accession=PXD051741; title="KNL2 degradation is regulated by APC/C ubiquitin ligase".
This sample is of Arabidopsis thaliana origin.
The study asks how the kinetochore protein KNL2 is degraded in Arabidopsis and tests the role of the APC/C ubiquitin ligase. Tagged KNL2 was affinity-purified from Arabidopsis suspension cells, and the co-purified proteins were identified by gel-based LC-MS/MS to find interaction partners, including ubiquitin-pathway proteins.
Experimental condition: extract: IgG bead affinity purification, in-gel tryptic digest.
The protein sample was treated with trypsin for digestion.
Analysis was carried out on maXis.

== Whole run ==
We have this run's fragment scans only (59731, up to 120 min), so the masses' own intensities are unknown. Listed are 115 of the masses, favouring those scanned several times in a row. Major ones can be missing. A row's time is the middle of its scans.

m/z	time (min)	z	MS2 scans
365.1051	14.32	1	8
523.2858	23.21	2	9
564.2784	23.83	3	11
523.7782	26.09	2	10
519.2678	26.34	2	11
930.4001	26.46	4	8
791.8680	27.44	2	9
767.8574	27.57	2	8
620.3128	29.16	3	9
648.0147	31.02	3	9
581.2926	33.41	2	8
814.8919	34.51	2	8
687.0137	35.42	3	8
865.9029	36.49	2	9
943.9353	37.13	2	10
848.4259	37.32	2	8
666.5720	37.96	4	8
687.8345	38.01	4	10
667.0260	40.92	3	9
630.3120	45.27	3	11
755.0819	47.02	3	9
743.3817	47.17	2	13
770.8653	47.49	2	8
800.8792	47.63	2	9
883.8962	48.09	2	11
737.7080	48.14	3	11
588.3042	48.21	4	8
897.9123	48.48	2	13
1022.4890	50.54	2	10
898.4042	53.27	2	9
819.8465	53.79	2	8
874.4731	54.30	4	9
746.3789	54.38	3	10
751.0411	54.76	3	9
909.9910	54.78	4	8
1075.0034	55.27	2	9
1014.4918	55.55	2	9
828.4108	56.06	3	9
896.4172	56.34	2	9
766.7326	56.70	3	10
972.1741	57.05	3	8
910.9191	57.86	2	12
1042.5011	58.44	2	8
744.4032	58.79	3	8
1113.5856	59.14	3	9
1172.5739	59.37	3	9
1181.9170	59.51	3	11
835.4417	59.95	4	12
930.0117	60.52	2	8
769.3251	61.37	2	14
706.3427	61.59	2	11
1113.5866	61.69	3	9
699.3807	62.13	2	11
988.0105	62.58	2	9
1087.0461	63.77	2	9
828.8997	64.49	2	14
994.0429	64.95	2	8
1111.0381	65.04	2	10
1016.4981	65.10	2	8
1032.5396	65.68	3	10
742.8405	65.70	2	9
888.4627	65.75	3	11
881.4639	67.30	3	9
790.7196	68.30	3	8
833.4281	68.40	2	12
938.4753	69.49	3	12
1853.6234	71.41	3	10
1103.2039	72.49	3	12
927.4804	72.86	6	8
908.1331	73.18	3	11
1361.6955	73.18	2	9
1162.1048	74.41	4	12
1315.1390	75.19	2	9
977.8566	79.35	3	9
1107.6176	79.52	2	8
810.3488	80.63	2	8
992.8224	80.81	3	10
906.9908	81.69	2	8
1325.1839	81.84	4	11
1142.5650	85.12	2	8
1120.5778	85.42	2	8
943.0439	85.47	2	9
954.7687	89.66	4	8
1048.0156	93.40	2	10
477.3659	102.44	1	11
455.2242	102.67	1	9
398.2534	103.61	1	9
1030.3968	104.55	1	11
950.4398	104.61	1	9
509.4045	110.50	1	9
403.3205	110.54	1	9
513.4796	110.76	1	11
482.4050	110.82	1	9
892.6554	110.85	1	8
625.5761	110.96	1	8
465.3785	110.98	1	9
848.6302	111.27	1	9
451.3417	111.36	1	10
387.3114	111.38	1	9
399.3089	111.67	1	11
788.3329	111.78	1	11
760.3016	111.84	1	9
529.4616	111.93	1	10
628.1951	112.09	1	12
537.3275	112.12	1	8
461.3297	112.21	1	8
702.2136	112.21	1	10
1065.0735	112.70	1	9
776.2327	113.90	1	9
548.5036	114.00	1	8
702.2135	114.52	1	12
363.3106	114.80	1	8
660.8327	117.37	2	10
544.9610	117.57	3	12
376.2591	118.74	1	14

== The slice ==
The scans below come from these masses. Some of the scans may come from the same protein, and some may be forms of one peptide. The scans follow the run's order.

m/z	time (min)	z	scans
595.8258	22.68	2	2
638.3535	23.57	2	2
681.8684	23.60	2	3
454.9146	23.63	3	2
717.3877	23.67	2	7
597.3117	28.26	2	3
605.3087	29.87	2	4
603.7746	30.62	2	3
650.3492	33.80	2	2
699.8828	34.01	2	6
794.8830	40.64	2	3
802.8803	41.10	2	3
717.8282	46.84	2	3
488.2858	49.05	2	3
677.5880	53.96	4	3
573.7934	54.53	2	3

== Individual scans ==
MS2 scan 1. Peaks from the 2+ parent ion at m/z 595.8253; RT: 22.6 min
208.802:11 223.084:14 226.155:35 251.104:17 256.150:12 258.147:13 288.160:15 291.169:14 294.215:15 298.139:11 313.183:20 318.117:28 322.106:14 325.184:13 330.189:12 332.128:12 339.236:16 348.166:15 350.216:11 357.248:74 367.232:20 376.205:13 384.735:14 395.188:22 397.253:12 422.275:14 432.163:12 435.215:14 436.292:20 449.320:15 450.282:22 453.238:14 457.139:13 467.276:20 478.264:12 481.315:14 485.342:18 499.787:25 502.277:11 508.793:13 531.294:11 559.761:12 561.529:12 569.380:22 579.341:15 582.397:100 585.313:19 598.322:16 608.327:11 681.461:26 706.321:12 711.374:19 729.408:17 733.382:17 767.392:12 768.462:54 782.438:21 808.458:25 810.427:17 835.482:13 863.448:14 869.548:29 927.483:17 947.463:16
Rank 1: SSM[Oxidation]TSVPKPLK
Est. probability: 0.99
Source protein: 26S proteasome non-ATPase regulatory subunit 2 homolog A (RPN1A, Q9SIV2) (or a close relative)
Labelled peaks: {"b3+": 322.106, "y3-H2O+": 339.236, "y3+": 357.248, "VPKP internal": 422.275, "PKPL internal": 436.292, "y4+": 485.342, "y9-H2O++": 499.787, "y9++": 508.793, "y5+": 582.397, "y6+": 681.461, "y8+": 869.548}

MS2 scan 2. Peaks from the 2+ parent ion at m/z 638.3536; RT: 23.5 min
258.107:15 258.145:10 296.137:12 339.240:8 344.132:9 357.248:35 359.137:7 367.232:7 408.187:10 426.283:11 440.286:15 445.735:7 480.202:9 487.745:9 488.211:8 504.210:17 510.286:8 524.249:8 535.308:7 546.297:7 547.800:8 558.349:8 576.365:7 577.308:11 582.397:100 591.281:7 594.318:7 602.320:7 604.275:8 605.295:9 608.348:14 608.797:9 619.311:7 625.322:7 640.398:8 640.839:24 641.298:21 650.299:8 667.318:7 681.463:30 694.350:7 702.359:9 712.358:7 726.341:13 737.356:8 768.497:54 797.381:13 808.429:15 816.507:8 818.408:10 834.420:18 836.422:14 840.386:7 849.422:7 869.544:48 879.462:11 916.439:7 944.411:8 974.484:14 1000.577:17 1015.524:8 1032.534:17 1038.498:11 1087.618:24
Against scan 1, the neutral mass is about 85.06 Da heavier. The peaks in common include that scan's y3+, y5+, y6+ and y8+.
Rank 1: TSSMTSVPKPLK
Est. probability: 0.99
Source protein: 26S proteasome non-ATPase regulatory subunit 2 homolog A (RPN1A, Q9SIV2) (or a close relative)
Labelled peaks: {"b3-H2O+": 258.107, "y3-H2O+": 339.240, "y3+": 357.248, "y10-H2O++": 535.308, "y5+": 582.397, "y6+": 681.463, "y7+": 768.497, "y8+": 869.544, "y9+": 1000.577, "y10+": 1087.618}

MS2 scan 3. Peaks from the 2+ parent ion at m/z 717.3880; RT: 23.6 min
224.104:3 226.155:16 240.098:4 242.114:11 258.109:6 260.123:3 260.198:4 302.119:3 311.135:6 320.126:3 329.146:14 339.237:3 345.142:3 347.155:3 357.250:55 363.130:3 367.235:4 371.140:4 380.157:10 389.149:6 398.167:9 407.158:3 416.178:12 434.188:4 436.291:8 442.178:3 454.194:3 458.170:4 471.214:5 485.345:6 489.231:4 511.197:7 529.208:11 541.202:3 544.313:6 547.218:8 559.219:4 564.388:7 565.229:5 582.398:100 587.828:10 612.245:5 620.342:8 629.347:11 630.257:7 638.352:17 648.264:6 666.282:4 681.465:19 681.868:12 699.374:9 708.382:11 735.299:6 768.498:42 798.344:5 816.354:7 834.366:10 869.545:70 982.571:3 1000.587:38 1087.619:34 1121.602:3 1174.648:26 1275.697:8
Relative to scan 2, this peptide measures about 158.07 Da heavier. The peaks in common include scan 2's y3+, y5+, y6+, y7+, y8+, y9+ and y10+.
Rank 1: ASTSSMTSVPKPLK
Est. probability: 0.99
Source protein: 26S proteasome non-ATPase regulatory subunit 2 homolog A (RPN1A, Q9SIV2)
Labelled peaks: {"PK internal": 226.155, "b3-H2O+": 242.114, "b3+": 260.123, "y2+": 260.198, "SMT-H2O internal": 302.119, "SMT internal": 320.126, "b4-H2O+": 329.146, "y3-H2O+": 339.237, "b4+": 347.155, "y3+": 357.250, "TSSM internal": 407.158, "b5-H2O+": 416.178, "b5+": 434.188, "PKPL internal": 436.291, "y4+": 485.345, "y10++": 544.313, "b6-H2O+": 547.218, "b6+": 565.229, "y5+": 582.398, "y11++": 587.828, "y12-H2O++": 629.347, "y12++": 638.352, "b7-H2O+": 648.264, "b7+": 666.282, "y6+": 681.465, "y13++": 681.868, "p-H2O++": 708.382, "b8-H2O+": 735.299, "y7+": 768.498, "b9-H2O+": 834.366, "y8+": 869.545, "y9-H2O+": 982.571, "y9+": 1000.587, "y10+": 1087.619, "y11+": 1174.648, "y12+": 1275.697}

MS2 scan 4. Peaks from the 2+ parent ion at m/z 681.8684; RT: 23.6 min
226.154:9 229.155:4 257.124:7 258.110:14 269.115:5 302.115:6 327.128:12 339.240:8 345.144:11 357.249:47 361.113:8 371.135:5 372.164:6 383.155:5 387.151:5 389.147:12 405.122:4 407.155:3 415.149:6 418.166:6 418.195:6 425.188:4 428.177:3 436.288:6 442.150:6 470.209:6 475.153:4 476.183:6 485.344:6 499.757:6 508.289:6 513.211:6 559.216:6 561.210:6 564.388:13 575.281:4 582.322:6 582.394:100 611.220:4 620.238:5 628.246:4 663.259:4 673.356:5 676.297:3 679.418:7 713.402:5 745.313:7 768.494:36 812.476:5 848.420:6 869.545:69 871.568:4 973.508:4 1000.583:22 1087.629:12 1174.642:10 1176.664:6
Relative to scan 3, the neutral mass is about 71.04 Da lighter. Recurring here: scan 3's y3+, y4+, y5+, y7+, y8+, y9+, y10+ and y11+.
Rank 1: STSSMTSVPKPLK
Est. probability: 0.99
Source protein: 26S proteasome non-ATPase regulatory subunit 2 homolog A (RPN1A, Q9SIV2) (or a close relative)
Labelled peaks: {"PK internal": 226.154, "b3-H2O+": 258.110, "y3-H2O+": 339.240, "b4-H2O+": 345.144, "y3+": 357.249, "TSSM internal": 407.155, "PKPL internal": 436.288, "b5-H2O+": 476.183, "y4+": 485.344, "y5+": 582.394, "p-NH3++": 673.356, "y7+": 768.494, "y8+": 869.545, "y9+": 1000.583, "y10+": 1087.629, "y11+": 1174.642}

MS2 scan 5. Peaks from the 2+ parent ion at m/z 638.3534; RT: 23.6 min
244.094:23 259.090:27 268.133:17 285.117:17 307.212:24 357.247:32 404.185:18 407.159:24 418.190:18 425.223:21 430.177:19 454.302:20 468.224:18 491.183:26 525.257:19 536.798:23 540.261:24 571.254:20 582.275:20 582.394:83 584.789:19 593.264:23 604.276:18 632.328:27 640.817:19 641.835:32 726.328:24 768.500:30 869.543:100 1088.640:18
Same precursor as scan 2 and at about the same time. Shared peaks include scan 2's y3+, y5+, y7+ and y8+.
Rank 1: TSSMTSVPKPLK
Est. probability: 0.80
Could also be: something else (0.20)
Source protein: 26S proteasome non-ATPase regulatory subunit 2 homolog A (RPN1A, Q9SIV2) (or a close relative), if the peptide is right
Labelled peaks: {"y3+": 357.247, "b4+": 407.159, "y5+": 582.394, "y7+": 768.500, "y8+": 869.543}

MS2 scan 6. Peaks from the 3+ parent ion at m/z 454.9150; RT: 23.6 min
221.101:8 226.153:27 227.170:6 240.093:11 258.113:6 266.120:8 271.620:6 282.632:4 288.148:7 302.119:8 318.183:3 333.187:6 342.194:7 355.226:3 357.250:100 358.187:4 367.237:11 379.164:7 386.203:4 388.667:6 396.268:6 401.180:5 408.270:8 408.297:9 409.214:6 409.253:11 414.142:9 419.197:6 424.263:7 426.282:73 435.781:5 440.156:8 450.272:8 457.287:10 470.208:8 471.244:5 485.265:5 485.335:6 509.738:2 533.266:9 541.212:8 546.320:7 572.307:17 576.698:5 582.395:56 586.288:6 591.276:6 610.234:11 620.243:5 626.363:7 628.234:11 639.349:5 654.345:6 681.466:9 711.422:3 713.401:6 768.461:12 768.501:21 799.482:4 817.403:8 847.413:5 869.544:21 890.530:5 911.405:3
Same neutral mass as scan 4, in a different charge state and at about the same time. Recurring here: that scan's y3+, y5+, y7+ and y8+.
Rank 1: STSSMTSVPKPLK
Est. probability: 0.90
Source protein: 26S proteasome non-ATPase regulatory subunit 2 homolog A (RPN1A, Q9SIV2) (or a close relative)
Labelled peaks: {"y3+": 357.250, "MTSV internal": 419.197, "y5+": 582.395, "y6+": 681.466, "y7+": 768.501, "y8+": 869.544}

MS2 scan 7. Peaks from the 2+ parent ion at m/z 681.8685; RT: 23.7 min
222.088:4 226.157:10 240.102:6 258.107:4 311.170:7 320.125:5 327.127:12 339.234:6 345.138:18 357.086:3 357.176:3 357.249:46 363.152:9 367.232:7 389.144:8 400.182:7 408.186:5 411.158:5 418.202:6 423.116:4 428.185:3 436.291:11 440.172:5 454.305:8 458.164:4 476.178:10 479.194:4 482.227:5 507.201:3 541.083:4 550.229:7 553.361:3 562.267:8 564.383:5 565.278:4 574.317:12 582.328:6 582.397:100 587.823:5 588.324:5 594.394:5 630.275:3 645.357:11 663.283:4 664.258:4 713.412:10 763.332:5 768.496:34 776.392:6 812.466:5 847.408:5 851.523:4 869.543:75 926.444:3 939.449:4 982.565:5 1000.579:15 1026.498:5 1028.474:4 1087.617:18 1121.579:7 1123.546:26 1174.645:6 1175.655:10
The same precursor as scan 4 and at about the same time. Shared peaks include scan 4's y3+, y5+, y7+, y8+, y9+, y10+ and y11+.
Rank 1: STSSMTSVPKPLK
Est. probability: 0.99
Source protein: 26S proteasome non-ATPase regulatory subunit 2 homolog A (RPN1A, Q9SIV2) (or a close relative)
Labelled peaks: {"PK internal": 226.157, "b3-H2O+": 258.107, "SMT internal": 320.125, "b4-H2O+": 345.138, "y3+": 357.249, "b4+": 363.152, "PKPL internal": 436.291, "b5-H2O+": 476.178, "y5+": 582.397, "y11++": 587.823, "y11++ M+1": 588.324, "b7-H2O+": 664.258, "b8-H2O+": 763.332, "y7+": 768.496, "y8-H2O+": 851.523, "y8+": 869.543, "y9-H2O+": 982.565, "y9+": 1000.579, "y10+": 1087.617, "y11+": 1174.645}

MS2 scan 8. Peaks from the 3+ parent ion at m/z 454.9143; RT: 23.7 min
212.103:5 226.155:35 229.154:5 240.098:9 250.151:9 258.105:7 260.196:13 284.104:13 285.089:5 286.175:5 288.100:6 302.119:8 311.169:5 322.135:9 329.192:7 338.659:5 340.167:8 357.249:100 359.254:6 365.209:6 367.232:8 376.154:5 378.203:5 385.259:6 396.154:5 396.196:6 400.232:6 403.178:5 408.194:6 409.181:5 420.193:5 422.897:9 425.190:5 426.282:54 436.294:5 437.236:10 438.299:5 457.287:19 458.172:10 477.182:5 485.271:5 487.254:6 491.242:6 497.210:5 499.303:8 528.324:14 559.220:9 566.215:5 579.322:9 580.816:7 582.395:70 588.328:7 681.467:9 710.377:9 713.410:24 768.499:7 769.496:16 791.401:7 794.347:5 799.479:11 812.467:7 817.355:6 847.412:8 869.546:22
The same neutral mass as scan 4, at another charge and at about the same time. The peaks in common include that scan's y3+, y5+, y7+ and y8+.
Rank 1: STSSMTSVPKPLK
Est. probability: 0.99
Source protein: 26S proteasome non-ATPase regulatory subunit 2 homolog A (RPN1A, Q9SIV2) (or a close relative)
Labelled peaks: {"b3-H2O+": 258.105, "y2+": 260.196, "y3+": 357.249, "PKPL internal": 436.294, "y11-NH3++": 579.322, "y5+": 582.395, "y6+": 681.467, "y7+": 768.499, "y8+": 869.546}

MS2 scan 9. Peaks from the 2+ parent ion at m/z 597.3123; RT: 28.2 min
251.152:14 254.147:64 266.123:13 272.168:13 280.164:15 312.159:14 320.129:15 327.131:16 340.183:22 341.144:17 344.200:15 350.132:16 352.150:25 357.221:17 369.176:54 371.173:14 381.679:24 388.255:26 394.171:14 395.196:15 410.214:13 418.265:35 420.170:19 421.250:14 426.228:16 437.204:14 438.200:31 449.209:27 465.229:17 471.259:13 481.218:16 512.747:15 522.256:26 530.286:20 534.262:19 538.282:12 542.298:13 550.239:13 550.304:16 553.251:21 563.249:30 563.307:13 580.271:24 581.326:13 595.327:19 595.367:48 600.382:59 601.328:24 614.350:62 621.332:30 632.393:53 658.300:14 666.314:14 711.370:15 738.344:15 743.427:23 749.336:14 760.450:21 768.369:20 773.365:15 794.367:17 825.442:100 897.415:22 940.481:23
Rank 1: [Delta:H(2)C(2)]-VQDPNPELQK
Est. probability: 0.30
Could also be: something else (0.70)
Source protein: 26S proteasome non-ATPase regulatory subunit 2 homolog A (RPN1A, Q9SIV2) (or a close relative), if the peptide is right
Labelled peaks: {"b2+": 254.147, "DPN internal": 327.131, "QDP internal": 341.144, "b3-NH3+": 352.150, "b3+": 369.176, "y3+": 388.255, "PNPE internal": 438.200, "b5-NH3+": 563.249, "b5+": 580.271, "y5+": 614.350, "y6-NH3+": 711.370, "y7+": 825.442}

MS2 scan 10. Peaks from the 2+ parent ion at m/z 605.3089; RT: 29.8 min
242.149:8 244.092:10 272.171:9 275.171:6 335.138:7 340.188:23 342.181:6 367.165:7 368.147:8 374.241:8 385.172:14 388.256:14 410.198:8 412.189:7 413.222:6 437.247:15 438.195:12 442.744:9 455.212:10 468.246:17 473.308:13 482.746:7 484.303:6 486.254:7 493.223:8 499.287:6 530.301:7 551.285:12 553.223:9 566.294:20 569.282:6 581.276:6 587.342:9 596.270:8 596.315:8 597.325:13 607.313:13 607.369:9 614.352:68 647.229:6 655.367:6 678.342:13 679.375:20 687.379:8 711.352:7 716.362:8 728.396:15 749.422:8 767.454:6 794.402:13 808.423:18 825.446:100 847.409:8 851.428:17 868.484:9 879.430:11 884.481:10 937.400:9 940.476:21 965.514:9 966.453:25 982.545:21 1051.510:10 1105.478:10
Rank 1: [Acetyl]-VQDPNPELQK
Est. probability: 0.90
Source protein: 26S proteasome non-ATPase regulatory subunit 2 homolog A (RPN1A, Q9SIV2) (or a close relative)
Labelled peaks: {"a2+": 242.149, "y2+": 275.171, "PEL internal": 340.188, "b3-H2O+": 367.165, "b3-NH3+": 368.147, "b3+": 385.172, "y3+": 388.256, "y7++": 413.222, "PELQ internal": 468.246, "y4-H2O+": 499.287, "PNPEL internal": 551.285, "b5+": 596.270, "y5-NH3+": 597.325, "y5+": 614.352, "y6+": 728.396, "y7-NH3+": 808.423, "y7+": 825.446, "y8+": 940.476, "y9-NH3+": 1051.510}

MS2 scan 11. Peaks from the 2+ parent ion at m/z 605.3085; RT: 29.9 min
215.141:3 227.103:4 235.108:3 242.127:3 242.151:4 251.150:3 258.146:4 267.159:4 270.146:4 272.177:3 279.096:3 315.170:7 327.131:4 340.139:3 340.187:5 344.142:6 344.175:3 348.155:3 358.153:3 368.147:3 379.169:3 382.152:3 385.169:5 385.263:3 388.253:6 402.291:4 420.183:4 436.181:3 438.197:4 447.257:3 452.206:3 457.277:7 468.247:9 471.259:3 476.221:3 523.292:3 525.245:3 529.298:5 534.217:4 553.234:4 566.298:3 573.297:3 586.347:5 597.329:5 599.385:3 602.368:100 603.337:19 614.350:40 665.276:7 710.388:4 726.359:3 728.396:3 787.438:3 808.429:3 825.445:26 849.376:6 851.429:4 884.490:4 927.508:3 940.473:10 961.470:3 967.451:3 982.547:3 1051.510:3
Same precursor as scan 10 and at about the same time. Shared peaks include that scan's b3+, y3+, y5+, y6+, y7+ and y8+.
Rank 1: [Acetyl]-VQDPNPELQK
Est. probability: 0.90
Source protein: 26S proteasome non-ATPase regulatory subunit 2 homolog A (RPN1A, Q9SIV2) (or a close relative)
Labelled peaks: {"a2+": 242.151, "y2-NH3+": 258.146, "b2+": 270.146, "DPN internal": 327.131, "PEL internal": 340.187, "b3-NH3+": 368.147, "b3+": 385.169, "y3+": 388.253, "PNPE internal": 438.197, "PELQ internal": 468.247, "y5-NH3+": 597.329, "y5+": 614.350, "y6-H2O+": 710.388, "y6+": 728.396, "y7-NH3+": 808.429, "y7+": 825.445, "y8+": 940.473, "y9-NH3+": 1051.510}

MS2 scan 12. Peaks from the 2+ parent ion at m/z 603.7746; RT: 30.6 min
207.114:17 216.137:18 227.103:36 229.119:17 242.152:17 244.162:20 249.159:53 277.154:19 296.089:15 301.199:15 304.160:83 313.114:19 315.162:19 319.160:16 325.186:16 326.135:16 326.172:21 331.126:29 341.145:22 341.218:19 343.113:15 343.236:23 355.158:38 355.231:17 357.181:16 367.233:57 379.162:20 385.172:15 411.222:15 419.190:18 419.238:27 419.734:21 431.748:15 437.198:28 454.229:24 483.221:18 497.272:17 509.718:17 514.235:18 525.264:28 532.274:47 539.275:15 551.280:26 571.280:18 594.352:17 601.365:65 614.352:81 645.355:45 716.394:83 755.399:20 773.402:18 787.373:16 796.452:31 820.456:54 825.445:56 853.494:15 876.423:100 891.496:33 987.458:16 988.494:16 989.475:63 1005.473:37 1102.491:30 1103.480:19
Rank 1: NSEC[Carbamidomethyl]ALLDER
Est. probability: 0.99
Source protein: DUF7725 domain-containing protein (At5g53620, A0A178UAS7)
Labelled peaks: {"y2+": 304.160, "b3-H2O+": 313.114, "b3+": 331.126, "y3+": 419.190, "y4+": 532.274, "y5+": 645.355, "y6+": 716.394, "y7+": 876.423, "y8-H2O+": 987.458, "y8+": 1005.473}

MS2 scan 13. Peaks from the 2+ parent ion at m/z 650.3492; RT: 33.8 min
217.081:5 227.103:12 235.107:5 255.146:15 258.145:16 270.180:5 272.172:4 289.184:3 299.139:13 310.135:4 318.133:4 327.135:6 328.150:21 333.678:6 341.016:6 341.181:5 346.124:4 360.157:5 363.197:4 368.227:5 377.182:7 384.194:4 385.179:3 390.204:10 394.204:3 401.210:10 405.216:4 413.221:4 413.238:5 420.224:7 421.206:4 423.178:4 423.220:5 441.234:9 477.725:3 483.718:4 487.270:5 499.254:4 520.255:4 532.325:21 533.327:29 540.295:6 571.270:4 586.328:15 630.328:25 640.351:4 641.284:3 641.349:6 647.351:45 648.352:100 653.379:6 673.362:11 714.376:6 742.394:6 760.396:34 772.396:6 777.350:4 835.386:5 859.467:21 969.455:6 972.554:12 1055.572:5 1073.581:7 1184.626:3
Rank 1: PETLVSSGKPER
Est. probability: 0.98
Source protein: DUF7725 domain-containing protein (At5g53620, A0A178UAS7)
Labelled peaks: {"b2+": 227.103, "b3-H2O+": 310.135, "b3+": 328.150, "y3-NH3+": 384.194, "y3+": 401.210, "a4+": 413.238, "b4-H2O+": 423.220, "b4+": 441.234, "b5+": 540.295, "y5+": 586.328, "p-H2O++": 641.349, "y6+": 673.362, "b7+": 714.376, "y7-H2O+": 742.394, "y7+": 760.396, "y8+": 859.467, "y9+": 972.554, "y10-H2O+": 1055.572, "y10+": 1073.581, "y11-H2O+": 1184.626}

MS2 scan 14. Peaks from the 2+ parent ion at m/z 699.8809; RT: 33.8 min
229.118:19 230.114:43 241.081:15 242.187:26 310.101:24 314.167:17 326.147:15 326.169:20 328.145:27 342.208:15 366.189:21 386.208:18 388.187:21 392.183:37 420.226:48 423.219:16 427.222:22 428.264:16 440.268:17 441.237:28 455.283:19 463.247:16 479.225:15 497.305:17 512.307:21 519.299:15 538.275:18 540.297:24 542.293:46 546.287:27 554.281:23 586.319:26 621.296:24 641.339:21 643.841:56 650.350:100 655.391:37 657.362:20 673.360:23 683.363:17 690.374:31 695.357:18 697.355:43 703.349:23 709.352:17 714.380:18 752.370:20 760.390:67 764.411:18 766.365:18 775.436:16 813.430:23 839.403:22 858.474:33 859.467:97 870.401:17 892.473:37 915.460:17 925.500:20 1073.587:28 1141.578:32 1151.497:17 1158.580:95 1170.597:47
Compared with scan 13, the neutral mass is about 99.06 Da heavier. Recurring here: that scan's y5+, y6+, y7+, y8+ and y10+. Moved by the same mass: scan 13's b2+ to 326.169 (b3+ here), b3+ to 427.222 (b4+ here), b4+ to 540.297 (b5+ here), b7+ to 813.430 (b8+ here).
Rank 1: VPETLVSSGKPER
Est. probability: 0.99
Source protein: DUF7725 domain-containing protein (At5g53620, A0A178UAS7)
Labelled peaks: {"b3+": 326.169, "PET internal": 328.145, "b4+": 427.222, "a5+": 512.307, "b5+": 540.297, "y5+": 586.319, "y12-H2O++": 641.339, "y12++": 650.350, "y6+": 673.360, "y7+": 760.390, "b8+": 813.430, "y8+": 859.467, "y10+": 1073.587}

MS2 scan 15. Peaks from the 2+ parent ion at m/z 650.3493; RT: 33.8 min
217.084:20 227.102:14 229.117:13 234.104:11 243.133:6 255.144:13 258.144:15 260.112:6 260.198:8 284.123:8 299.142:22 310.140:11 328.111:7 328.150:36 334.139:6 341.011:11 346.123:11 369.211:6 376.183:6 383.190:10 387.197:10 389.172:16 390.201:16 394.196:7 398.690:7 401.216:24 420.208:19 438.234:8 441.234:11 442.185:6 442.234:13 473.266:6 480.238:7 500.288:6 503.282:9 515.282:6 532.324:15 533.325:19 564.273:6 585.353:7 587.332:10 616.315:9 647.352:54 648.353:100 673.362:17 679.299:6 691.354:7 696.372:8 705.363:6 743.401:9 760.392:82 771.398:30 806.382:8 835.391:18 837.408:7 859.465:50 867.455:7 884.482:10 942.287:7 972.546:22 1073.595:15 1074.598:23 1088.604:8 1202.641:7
The same precursor as scan 13 and at about the same time. Recurring here: that scan's b3+, b4+, y3+, y6+, y7+, y8+, y9+ and y10+.
Rank 1: PETLVSSGKPER
Est. probability: 0.99
Source protein: DUF7725 domain-containing protein (At5g53620, A0A178UAS7)
Labelled peaks: {"b2+": 227.102, "b3-H2O+": 310.140, "b3+": 328.150, "y3+": 401.216, "b4+": 441.234, "y6+": 673.362, "y7+": 760.392, "y8+": 859.465, "y9+": 972.546, "y10+": 1073.595, "y11+": 1202.641}

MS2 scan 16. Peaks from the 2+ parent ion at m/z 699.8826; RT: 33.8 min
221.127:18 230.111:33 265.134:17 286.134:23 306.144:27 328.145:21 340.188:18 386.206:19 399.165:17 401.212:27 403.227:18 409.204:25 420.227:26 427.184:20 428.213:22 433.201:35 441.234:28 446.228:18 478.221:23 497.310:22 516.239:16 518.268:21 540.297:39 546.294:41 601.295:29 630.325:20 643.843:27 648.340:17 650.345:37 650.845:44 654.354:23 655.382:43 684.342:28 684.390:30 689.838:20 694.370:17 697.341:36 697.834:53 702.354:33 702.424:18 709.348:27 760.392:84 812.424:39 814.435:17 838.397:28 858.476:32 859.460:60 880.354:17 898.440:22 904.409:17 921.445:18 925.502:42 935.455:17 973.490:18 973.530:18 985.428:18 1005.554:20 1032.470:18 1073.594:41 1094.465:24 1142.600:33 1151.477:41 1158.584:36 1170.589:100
The same precursor as scan 14 and at about the same time. Recurring here: scan 14's b5+, y7+, y8+, y10+ and y12++.
Rank 1: VPETLVSSGKPER
Est. probability: 0.85
Could also be: something else (0.15)
Source protein: DUF7725 domain-containing protein (At5g53620, A0A178UAS7)
Labelled peaks: {"y3+": 401.212, "b4-H2O+": 409.204, "b5+": 540.297, "y12++": 650.345, "y12++ M+1": 650.845, "y7+": 760.392, "y8+": 859.460, "y10+": 1073.594}

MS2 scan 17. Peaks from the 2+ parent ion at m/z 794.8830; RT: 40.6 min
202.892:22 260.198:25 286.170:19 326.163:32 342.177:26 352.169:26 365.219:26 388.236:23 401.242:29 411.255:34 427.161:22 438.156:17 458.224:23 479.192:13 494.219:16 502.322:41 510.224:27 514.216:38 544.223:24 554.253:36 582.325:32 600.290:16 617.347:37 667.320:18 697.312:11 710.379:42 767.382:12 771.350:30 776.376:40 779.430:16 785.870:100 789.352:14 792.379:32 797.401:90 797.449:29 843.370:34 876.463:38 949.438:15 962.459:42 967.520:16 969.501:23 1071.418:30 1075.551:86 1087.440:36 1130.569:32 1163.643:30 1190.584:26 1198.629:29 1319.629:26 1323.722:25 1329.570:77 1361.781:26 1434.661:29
Rank 1: [Delta:H(2)C(2)]-KDEDLSEEDLELK
Est. probability: 0.90
Source protein: 26S proteasome non-ATPase regulatory subunit 2 homolog A (RPN1A, Q9SIV2)
Labelled peaks: {"y2+": 260.198, "y4+": 502.322, "b4+": 514.216, "b9++": 544.223, "y5+": 617.347, "b6-NH3+": 697.312, "p-H2O++": 785.870, "b7+": 843.370, "y8+": 962.459, "y9+": 1075.551, "b9+": 1087.440, "y10+": 1190.584, "y11+": 1319.629, "b11+": 1329.570, "y12+": 1434.661}

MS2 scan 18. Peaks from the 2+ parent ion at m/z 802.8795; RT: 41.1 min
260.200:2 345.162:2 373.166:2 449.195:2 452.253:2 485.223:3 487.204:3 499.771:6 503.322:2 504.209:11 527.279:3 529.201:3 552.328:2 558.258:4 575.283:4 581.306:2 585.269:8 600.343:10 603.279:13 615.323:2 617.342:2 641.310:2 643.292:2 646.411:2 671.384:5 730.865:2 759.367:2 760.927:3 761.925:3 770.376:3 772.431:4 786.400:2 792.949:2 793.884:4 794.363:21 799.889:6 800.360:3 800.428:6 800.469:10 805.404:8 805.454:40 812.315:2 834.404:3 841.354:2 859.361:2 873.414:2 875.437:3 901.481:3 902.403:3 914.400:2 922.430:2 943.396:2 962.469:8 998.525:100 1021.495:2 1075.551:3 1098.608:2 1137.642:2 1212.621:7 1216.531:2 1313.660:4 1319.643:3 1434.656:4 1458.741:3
Against scan 17, the neutral mass is about 15.99 Da heavier. Recurring here: scan 17's y2+, y5+, y8+, y9+, y11+ and y12+. Shifted by that mass: that scan's b7+ to 859.361.
Rank 1: [Acetyl]-KDEDLSEEDLELK
Est. probability: 0.60
Could also be: K[Acetyl]DEDLSEEDLELK (0.10); something else (0.30)
Source protein: 26S proteasome non-ATPase regulatory subunit 2 homolog A (RPN1A, Q9SIV2), if the peptide is right
Labelled peaks for the first candidate: {"y2+": 260.200, "y5+": 617.342, "b5+": 643.292, "p-H2O++": 793.884, "p-NH3++": 794.363, "b7-H2O+": 841.354, "b7+": 859.361, "y7+": 875.437, "y8+": 962.469, "y9+": 1075.551, "b10+": 1216.531, "y11+": 1319.643, "y12+": 1434.656}

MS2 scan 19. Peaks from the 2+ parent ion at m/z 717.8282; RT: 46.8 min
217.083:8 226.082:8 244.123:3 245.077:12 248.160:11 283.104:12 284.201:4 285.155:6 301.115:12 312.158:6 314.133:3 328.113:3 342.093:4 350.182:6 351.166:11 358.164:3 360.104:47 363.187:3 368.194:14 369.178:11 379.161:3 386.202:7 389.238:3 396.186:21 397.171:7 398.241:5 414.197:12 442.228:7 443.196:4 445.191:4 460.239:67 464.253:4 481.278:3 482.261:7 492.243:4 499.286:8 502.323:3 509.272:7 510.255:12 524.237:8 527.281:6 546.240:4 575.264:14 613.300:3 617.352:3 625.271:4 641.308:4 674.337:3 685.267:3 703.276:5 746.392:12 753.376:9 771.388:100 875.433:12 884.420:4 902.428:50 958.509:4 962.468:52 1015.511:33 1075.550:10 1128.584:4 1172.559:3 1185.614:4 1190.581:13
Compared with scan 17, this peptide measures about 154.11 Da lighter. The peaks in common include that scan's y4+, y5+, y8+, y9+ and y10+. Moved by the same mass: that scan's b4+ to 360.104 (b3+ here).
Rank 1: DEDLSEEDLELK
Est. probability: 0.99
Source protein: 26S proteasome non-ATPase regulatory subunit 2 homolog A (RPN1A, Q9SIV2)
Labelled peaks: {"a2+": 217.083, "b2+": 245.077, "b3-H2O+": 342.093, "EDL internal": 358.164, "b3+": 360.104, "y3+": 389.238, "EDLS internal": 445.191, "y4+": 502.323, "y5+": 617.352, "y6+": 746.392, "y7+": 875.433, "y8+": 962.468, "y9+": 1075.550, "y10-H2O+": 1172.559, "y10+": 1190.581}

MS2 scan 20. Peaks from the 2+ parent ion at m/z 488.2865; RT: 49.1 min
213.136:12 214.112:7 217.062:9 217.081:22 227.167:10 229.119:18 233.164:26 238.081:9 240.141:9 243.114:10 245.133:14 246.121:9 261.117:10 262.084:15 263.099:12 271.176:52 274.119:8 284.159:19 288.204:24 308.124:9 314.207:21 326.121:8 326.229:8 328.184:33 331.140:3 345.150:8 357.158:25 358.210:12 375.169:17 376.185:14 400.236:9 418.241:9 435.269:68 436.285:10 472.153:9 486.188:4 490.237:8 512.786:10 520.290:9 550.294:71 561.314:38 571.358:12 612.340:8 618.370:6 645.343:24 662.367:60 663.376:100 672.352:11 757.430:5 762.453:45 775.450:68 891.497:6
Rank 1: SLLTC[Carbamidomethyl]ILR
Est. probability: 0.75
Could also be: something else (0.25)
Source protein: DUF7725 domain-containing protein (At5g53620, A0A178UAS7), if the peptide is right
Labelled peaks: {"y2-NH3+": 271.176, "y2+": 288.204, "b3+": 314.207, "LTC[Carbamidomethyl]-H2O internal": 357.158, "LTC[Carbamidomethyl] internal": 375.169, "y4+": 561.314, "y5-NH3+": 645.343, "y5+": 662.367, "y6-H2O+": 757.430, "y6+": 775.450}

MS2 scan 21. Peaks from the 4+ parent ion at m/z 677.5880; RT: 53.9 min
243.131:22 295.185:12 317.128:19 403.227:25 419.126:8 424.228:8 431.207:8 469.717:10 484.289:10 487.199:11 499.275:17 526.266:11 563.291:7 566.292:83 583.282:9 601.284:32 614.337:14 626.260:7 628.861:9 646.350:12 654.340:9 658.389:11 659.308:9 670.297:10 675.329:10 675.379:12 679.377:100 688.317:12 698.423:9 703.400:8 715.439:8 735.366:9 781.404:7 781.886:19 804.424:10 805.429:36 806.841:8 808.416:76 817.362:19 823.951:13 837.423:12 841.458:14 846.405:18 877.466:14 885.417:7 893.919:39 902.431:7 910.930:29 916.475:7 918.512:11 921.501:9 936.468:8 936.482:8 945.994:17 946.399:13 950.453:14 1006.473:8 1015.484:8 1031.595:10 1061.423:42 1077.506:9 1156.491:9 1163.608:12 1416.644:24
Rank 1: KDEDLSEEDLELKQNLELYVER
Est. probability: 0.99
Source protein: 26S proteasome non-ATPase regulatory subunit 2 homolog A (RPN1A, Q9SIV2)
Labelled peaks: {"y3+": 403.227, "LKQN internal": 484.289, "EEDL internal": 487.199, "y4+": 566.292, "b5-H2O+": 583.282, "b5+": 601.284, "y10++": 646.350, "b6-H2O+": 670.297, "y5+": 679.377, "b6+": 688.317, "y6+": 808.416, "b7+": 817.362, "y13++": 823.951, "b15-NH3++": 885.417, "b15++": 893.919, "y7+": 921.501, "y15++": 945.994, "b8+": 946.399, "b16++": 950.453, "b17-NH3++": 1006.473, "b9+": 1061.423, "b10-H2O+": 1156.491, "y9+": 1163.608, "b12+": 1416.644}

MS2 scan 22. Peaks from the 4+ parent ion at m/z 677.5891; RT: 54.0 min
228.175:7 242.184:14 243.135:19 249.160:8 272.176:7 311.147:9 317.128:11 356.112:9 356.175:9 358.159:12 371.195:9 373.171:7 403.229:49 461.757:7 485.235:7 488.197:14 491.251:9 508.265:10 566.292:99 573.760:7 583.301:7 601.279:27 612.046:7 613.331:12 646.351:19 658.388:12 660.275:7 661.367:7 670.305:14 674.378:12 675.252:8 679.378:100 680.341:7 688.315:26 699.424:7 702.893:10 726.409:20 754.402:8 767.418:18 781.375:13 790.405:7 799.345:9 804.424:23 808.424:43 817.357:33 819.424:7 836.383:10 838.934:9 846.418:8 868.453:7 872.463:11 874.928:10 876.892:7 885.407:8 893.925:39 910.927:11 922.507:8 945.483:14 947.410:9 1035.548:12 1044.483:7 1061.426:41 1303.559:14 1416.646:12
The same precursor as scan 21 and at about the same time. Recurring here: that scan's b9+, b12+, b15++, y3+, y4+, y5+, y6+ and y10++.
Rank 1: KDEDLSEEDLELKQNLELYVER
Est. probability: 0.99
Source protein: 26S proteasome non-ATPase regulatory subunit 2 homolog A (RPN1A, Q9SIV2)
Labelled peaks: {"LK internal": 242.184, "LE internal": 243.135, "EDL internal": 358.159, "b3+": 373.171, "y3+": 403.229, "QNLE internal": 485.235, "b4+": 488.197, "y4+": 566.292, "b5+": 601.279, "y10++": 646.351, "y5-H2O+": 661.367, "b6-H2O+": 670.305, "y5+": 679.378, "b6+": 688.315, "y11++": 702.893, "y12++": 767.418, "y6-H2O+": 790.405, "b7-H2O+": 799.345, "y6+": 808.424, "b7+": 817.357, "y14-H2O++": 872.463, "b15-NH3++": 885.407, "b15++": 893.925, "y8+": 1035.548, "b9+": 1061.426, "b11+": 1303.559, "b12+": 1416.646}

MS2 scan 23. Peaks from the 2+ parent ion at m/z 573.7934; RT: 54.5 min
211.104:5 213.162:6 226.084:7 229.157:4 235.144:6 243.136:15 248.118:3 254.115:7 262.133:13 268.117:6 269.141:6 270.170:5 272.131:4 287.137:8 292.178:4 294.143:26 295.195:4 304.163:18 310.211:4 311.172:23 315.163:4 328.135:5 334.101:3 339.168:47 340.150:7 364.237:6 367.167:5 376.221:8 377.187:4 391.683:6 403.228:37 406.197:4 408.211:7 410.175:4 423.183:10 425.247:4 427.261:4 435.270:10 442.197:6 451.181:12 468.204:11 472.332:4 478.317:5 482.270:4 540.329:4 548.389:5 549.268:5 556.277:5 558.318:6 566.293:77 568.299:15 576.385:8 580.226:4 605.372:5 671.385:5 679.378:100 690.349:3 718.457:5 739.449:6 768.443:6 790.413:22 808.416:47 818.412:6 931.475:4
Against scan 21, the neutral mass is about 1560.75 Da lighter. The peaks in common include scan 21's y3+, y4+, y5+ and y6+.
Rank 1: [Gln->pyro-Glu]-QNLELYVER
Est. probability: 0.99
Source protein: 26S proteasome non-ATPase regulatory subunit 2 homolog A (RPN1A, Q9SIV2) (or a close relative)
Labelled peaks: {"b2+": 226.084, "LE internal": 243.136, "y2-NH3+": 287.137, "y2+": 304.163, "a3+": 311.172, "b3+": 339.168, "LYV internal": 376.221, "y3+": 403.228, "ELY internal": 406.197, "b4-NH3+": 451.181, "b4+": 468.204, "y4-NH3+": 549.268, "y4+": 566.293, "y5+": 679.378, "y6-H2O+": 790.413, "y6+": 808.416}

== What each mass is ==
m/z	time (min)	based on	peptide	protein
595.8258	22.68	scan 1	SSM[Oxidation]TSVPKPLK	RPN1A (or a close relative)
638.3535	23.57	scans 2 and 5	TSSMTSVPKPLK	RPN1A (or a close relative)
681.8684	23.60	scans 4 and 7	STSSMTSVPKPLK	RPN1A (or a close relative)
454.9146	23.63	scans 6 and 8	STSSMTSVPKPLK	RPN1A (or a close relative)
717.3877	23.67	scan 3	ASTSSMTSVPKPLK	RPN1A
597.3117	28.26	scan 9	[Delta:H(2)C(2)]-VQDPNPELQK (only a guess)	RPN1A (or a close relative), if the peptide is right
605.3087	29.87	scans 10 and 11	[Acetyl]-VQDPNPELQK	RPN1A (or a close relative)
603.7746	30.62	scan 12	NSEC[Carbamidomethyl]ALLDER	DUF7725 domain-containing protein (A0A178UAS7)
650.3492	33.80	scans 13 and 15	PETLVSSGKPER	DUF7725 domain-containing protein (A0A178UAS7)
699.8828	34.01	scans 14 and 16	VPETLVSSGKPER	DUF7725 domain-containing protein (A0A178UAS7)
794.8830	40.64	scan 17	[Delta:H(2)C(2)]-KDEDLSEEDLELK	RPN1A
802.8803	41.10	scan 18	[Acetyl]-KDEDLSEEDLELK (uncertain)	RPN1A, if the peptide is right
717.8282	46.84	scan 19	DEDLSEEDLELK	RPN1A
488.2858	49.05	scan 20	SLLTC[Carbamidomethyl]ILR (uncertain)	DUF7725 domain-containing protein (A0A178UAS7), if the peptide is right
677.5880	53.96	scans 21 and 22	KDEDLSEEDLELKQNLELYVER	RPN1A
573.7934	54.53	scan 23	[Gln->pyro-Glu]-QNLELYVER	RPN1A (or a close relative)

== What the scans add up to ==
- Scans 1, 2, 3, 4, 6, 7, 8, 10, 11, 17, 19, 21, 22 and 23: 9 peptides of 26S proteasome non-ATPase regulatory subunit 2 homolog A (RPN1A, Q9SIV2). These scans cover residues 35-66 and 78-91 of its 891 residues. 5 of the peptides could also come from a close relative. Scans 5, 9 and 18 may belong here too.
- Scans 12, 13, 14, 15 and 16: 3 peptides of DUF7725 domain-containing protein (At5g53620, A0A178UAS7). These scans cover residues 531-553 of its 682 residues. Scan 20 may belong here too.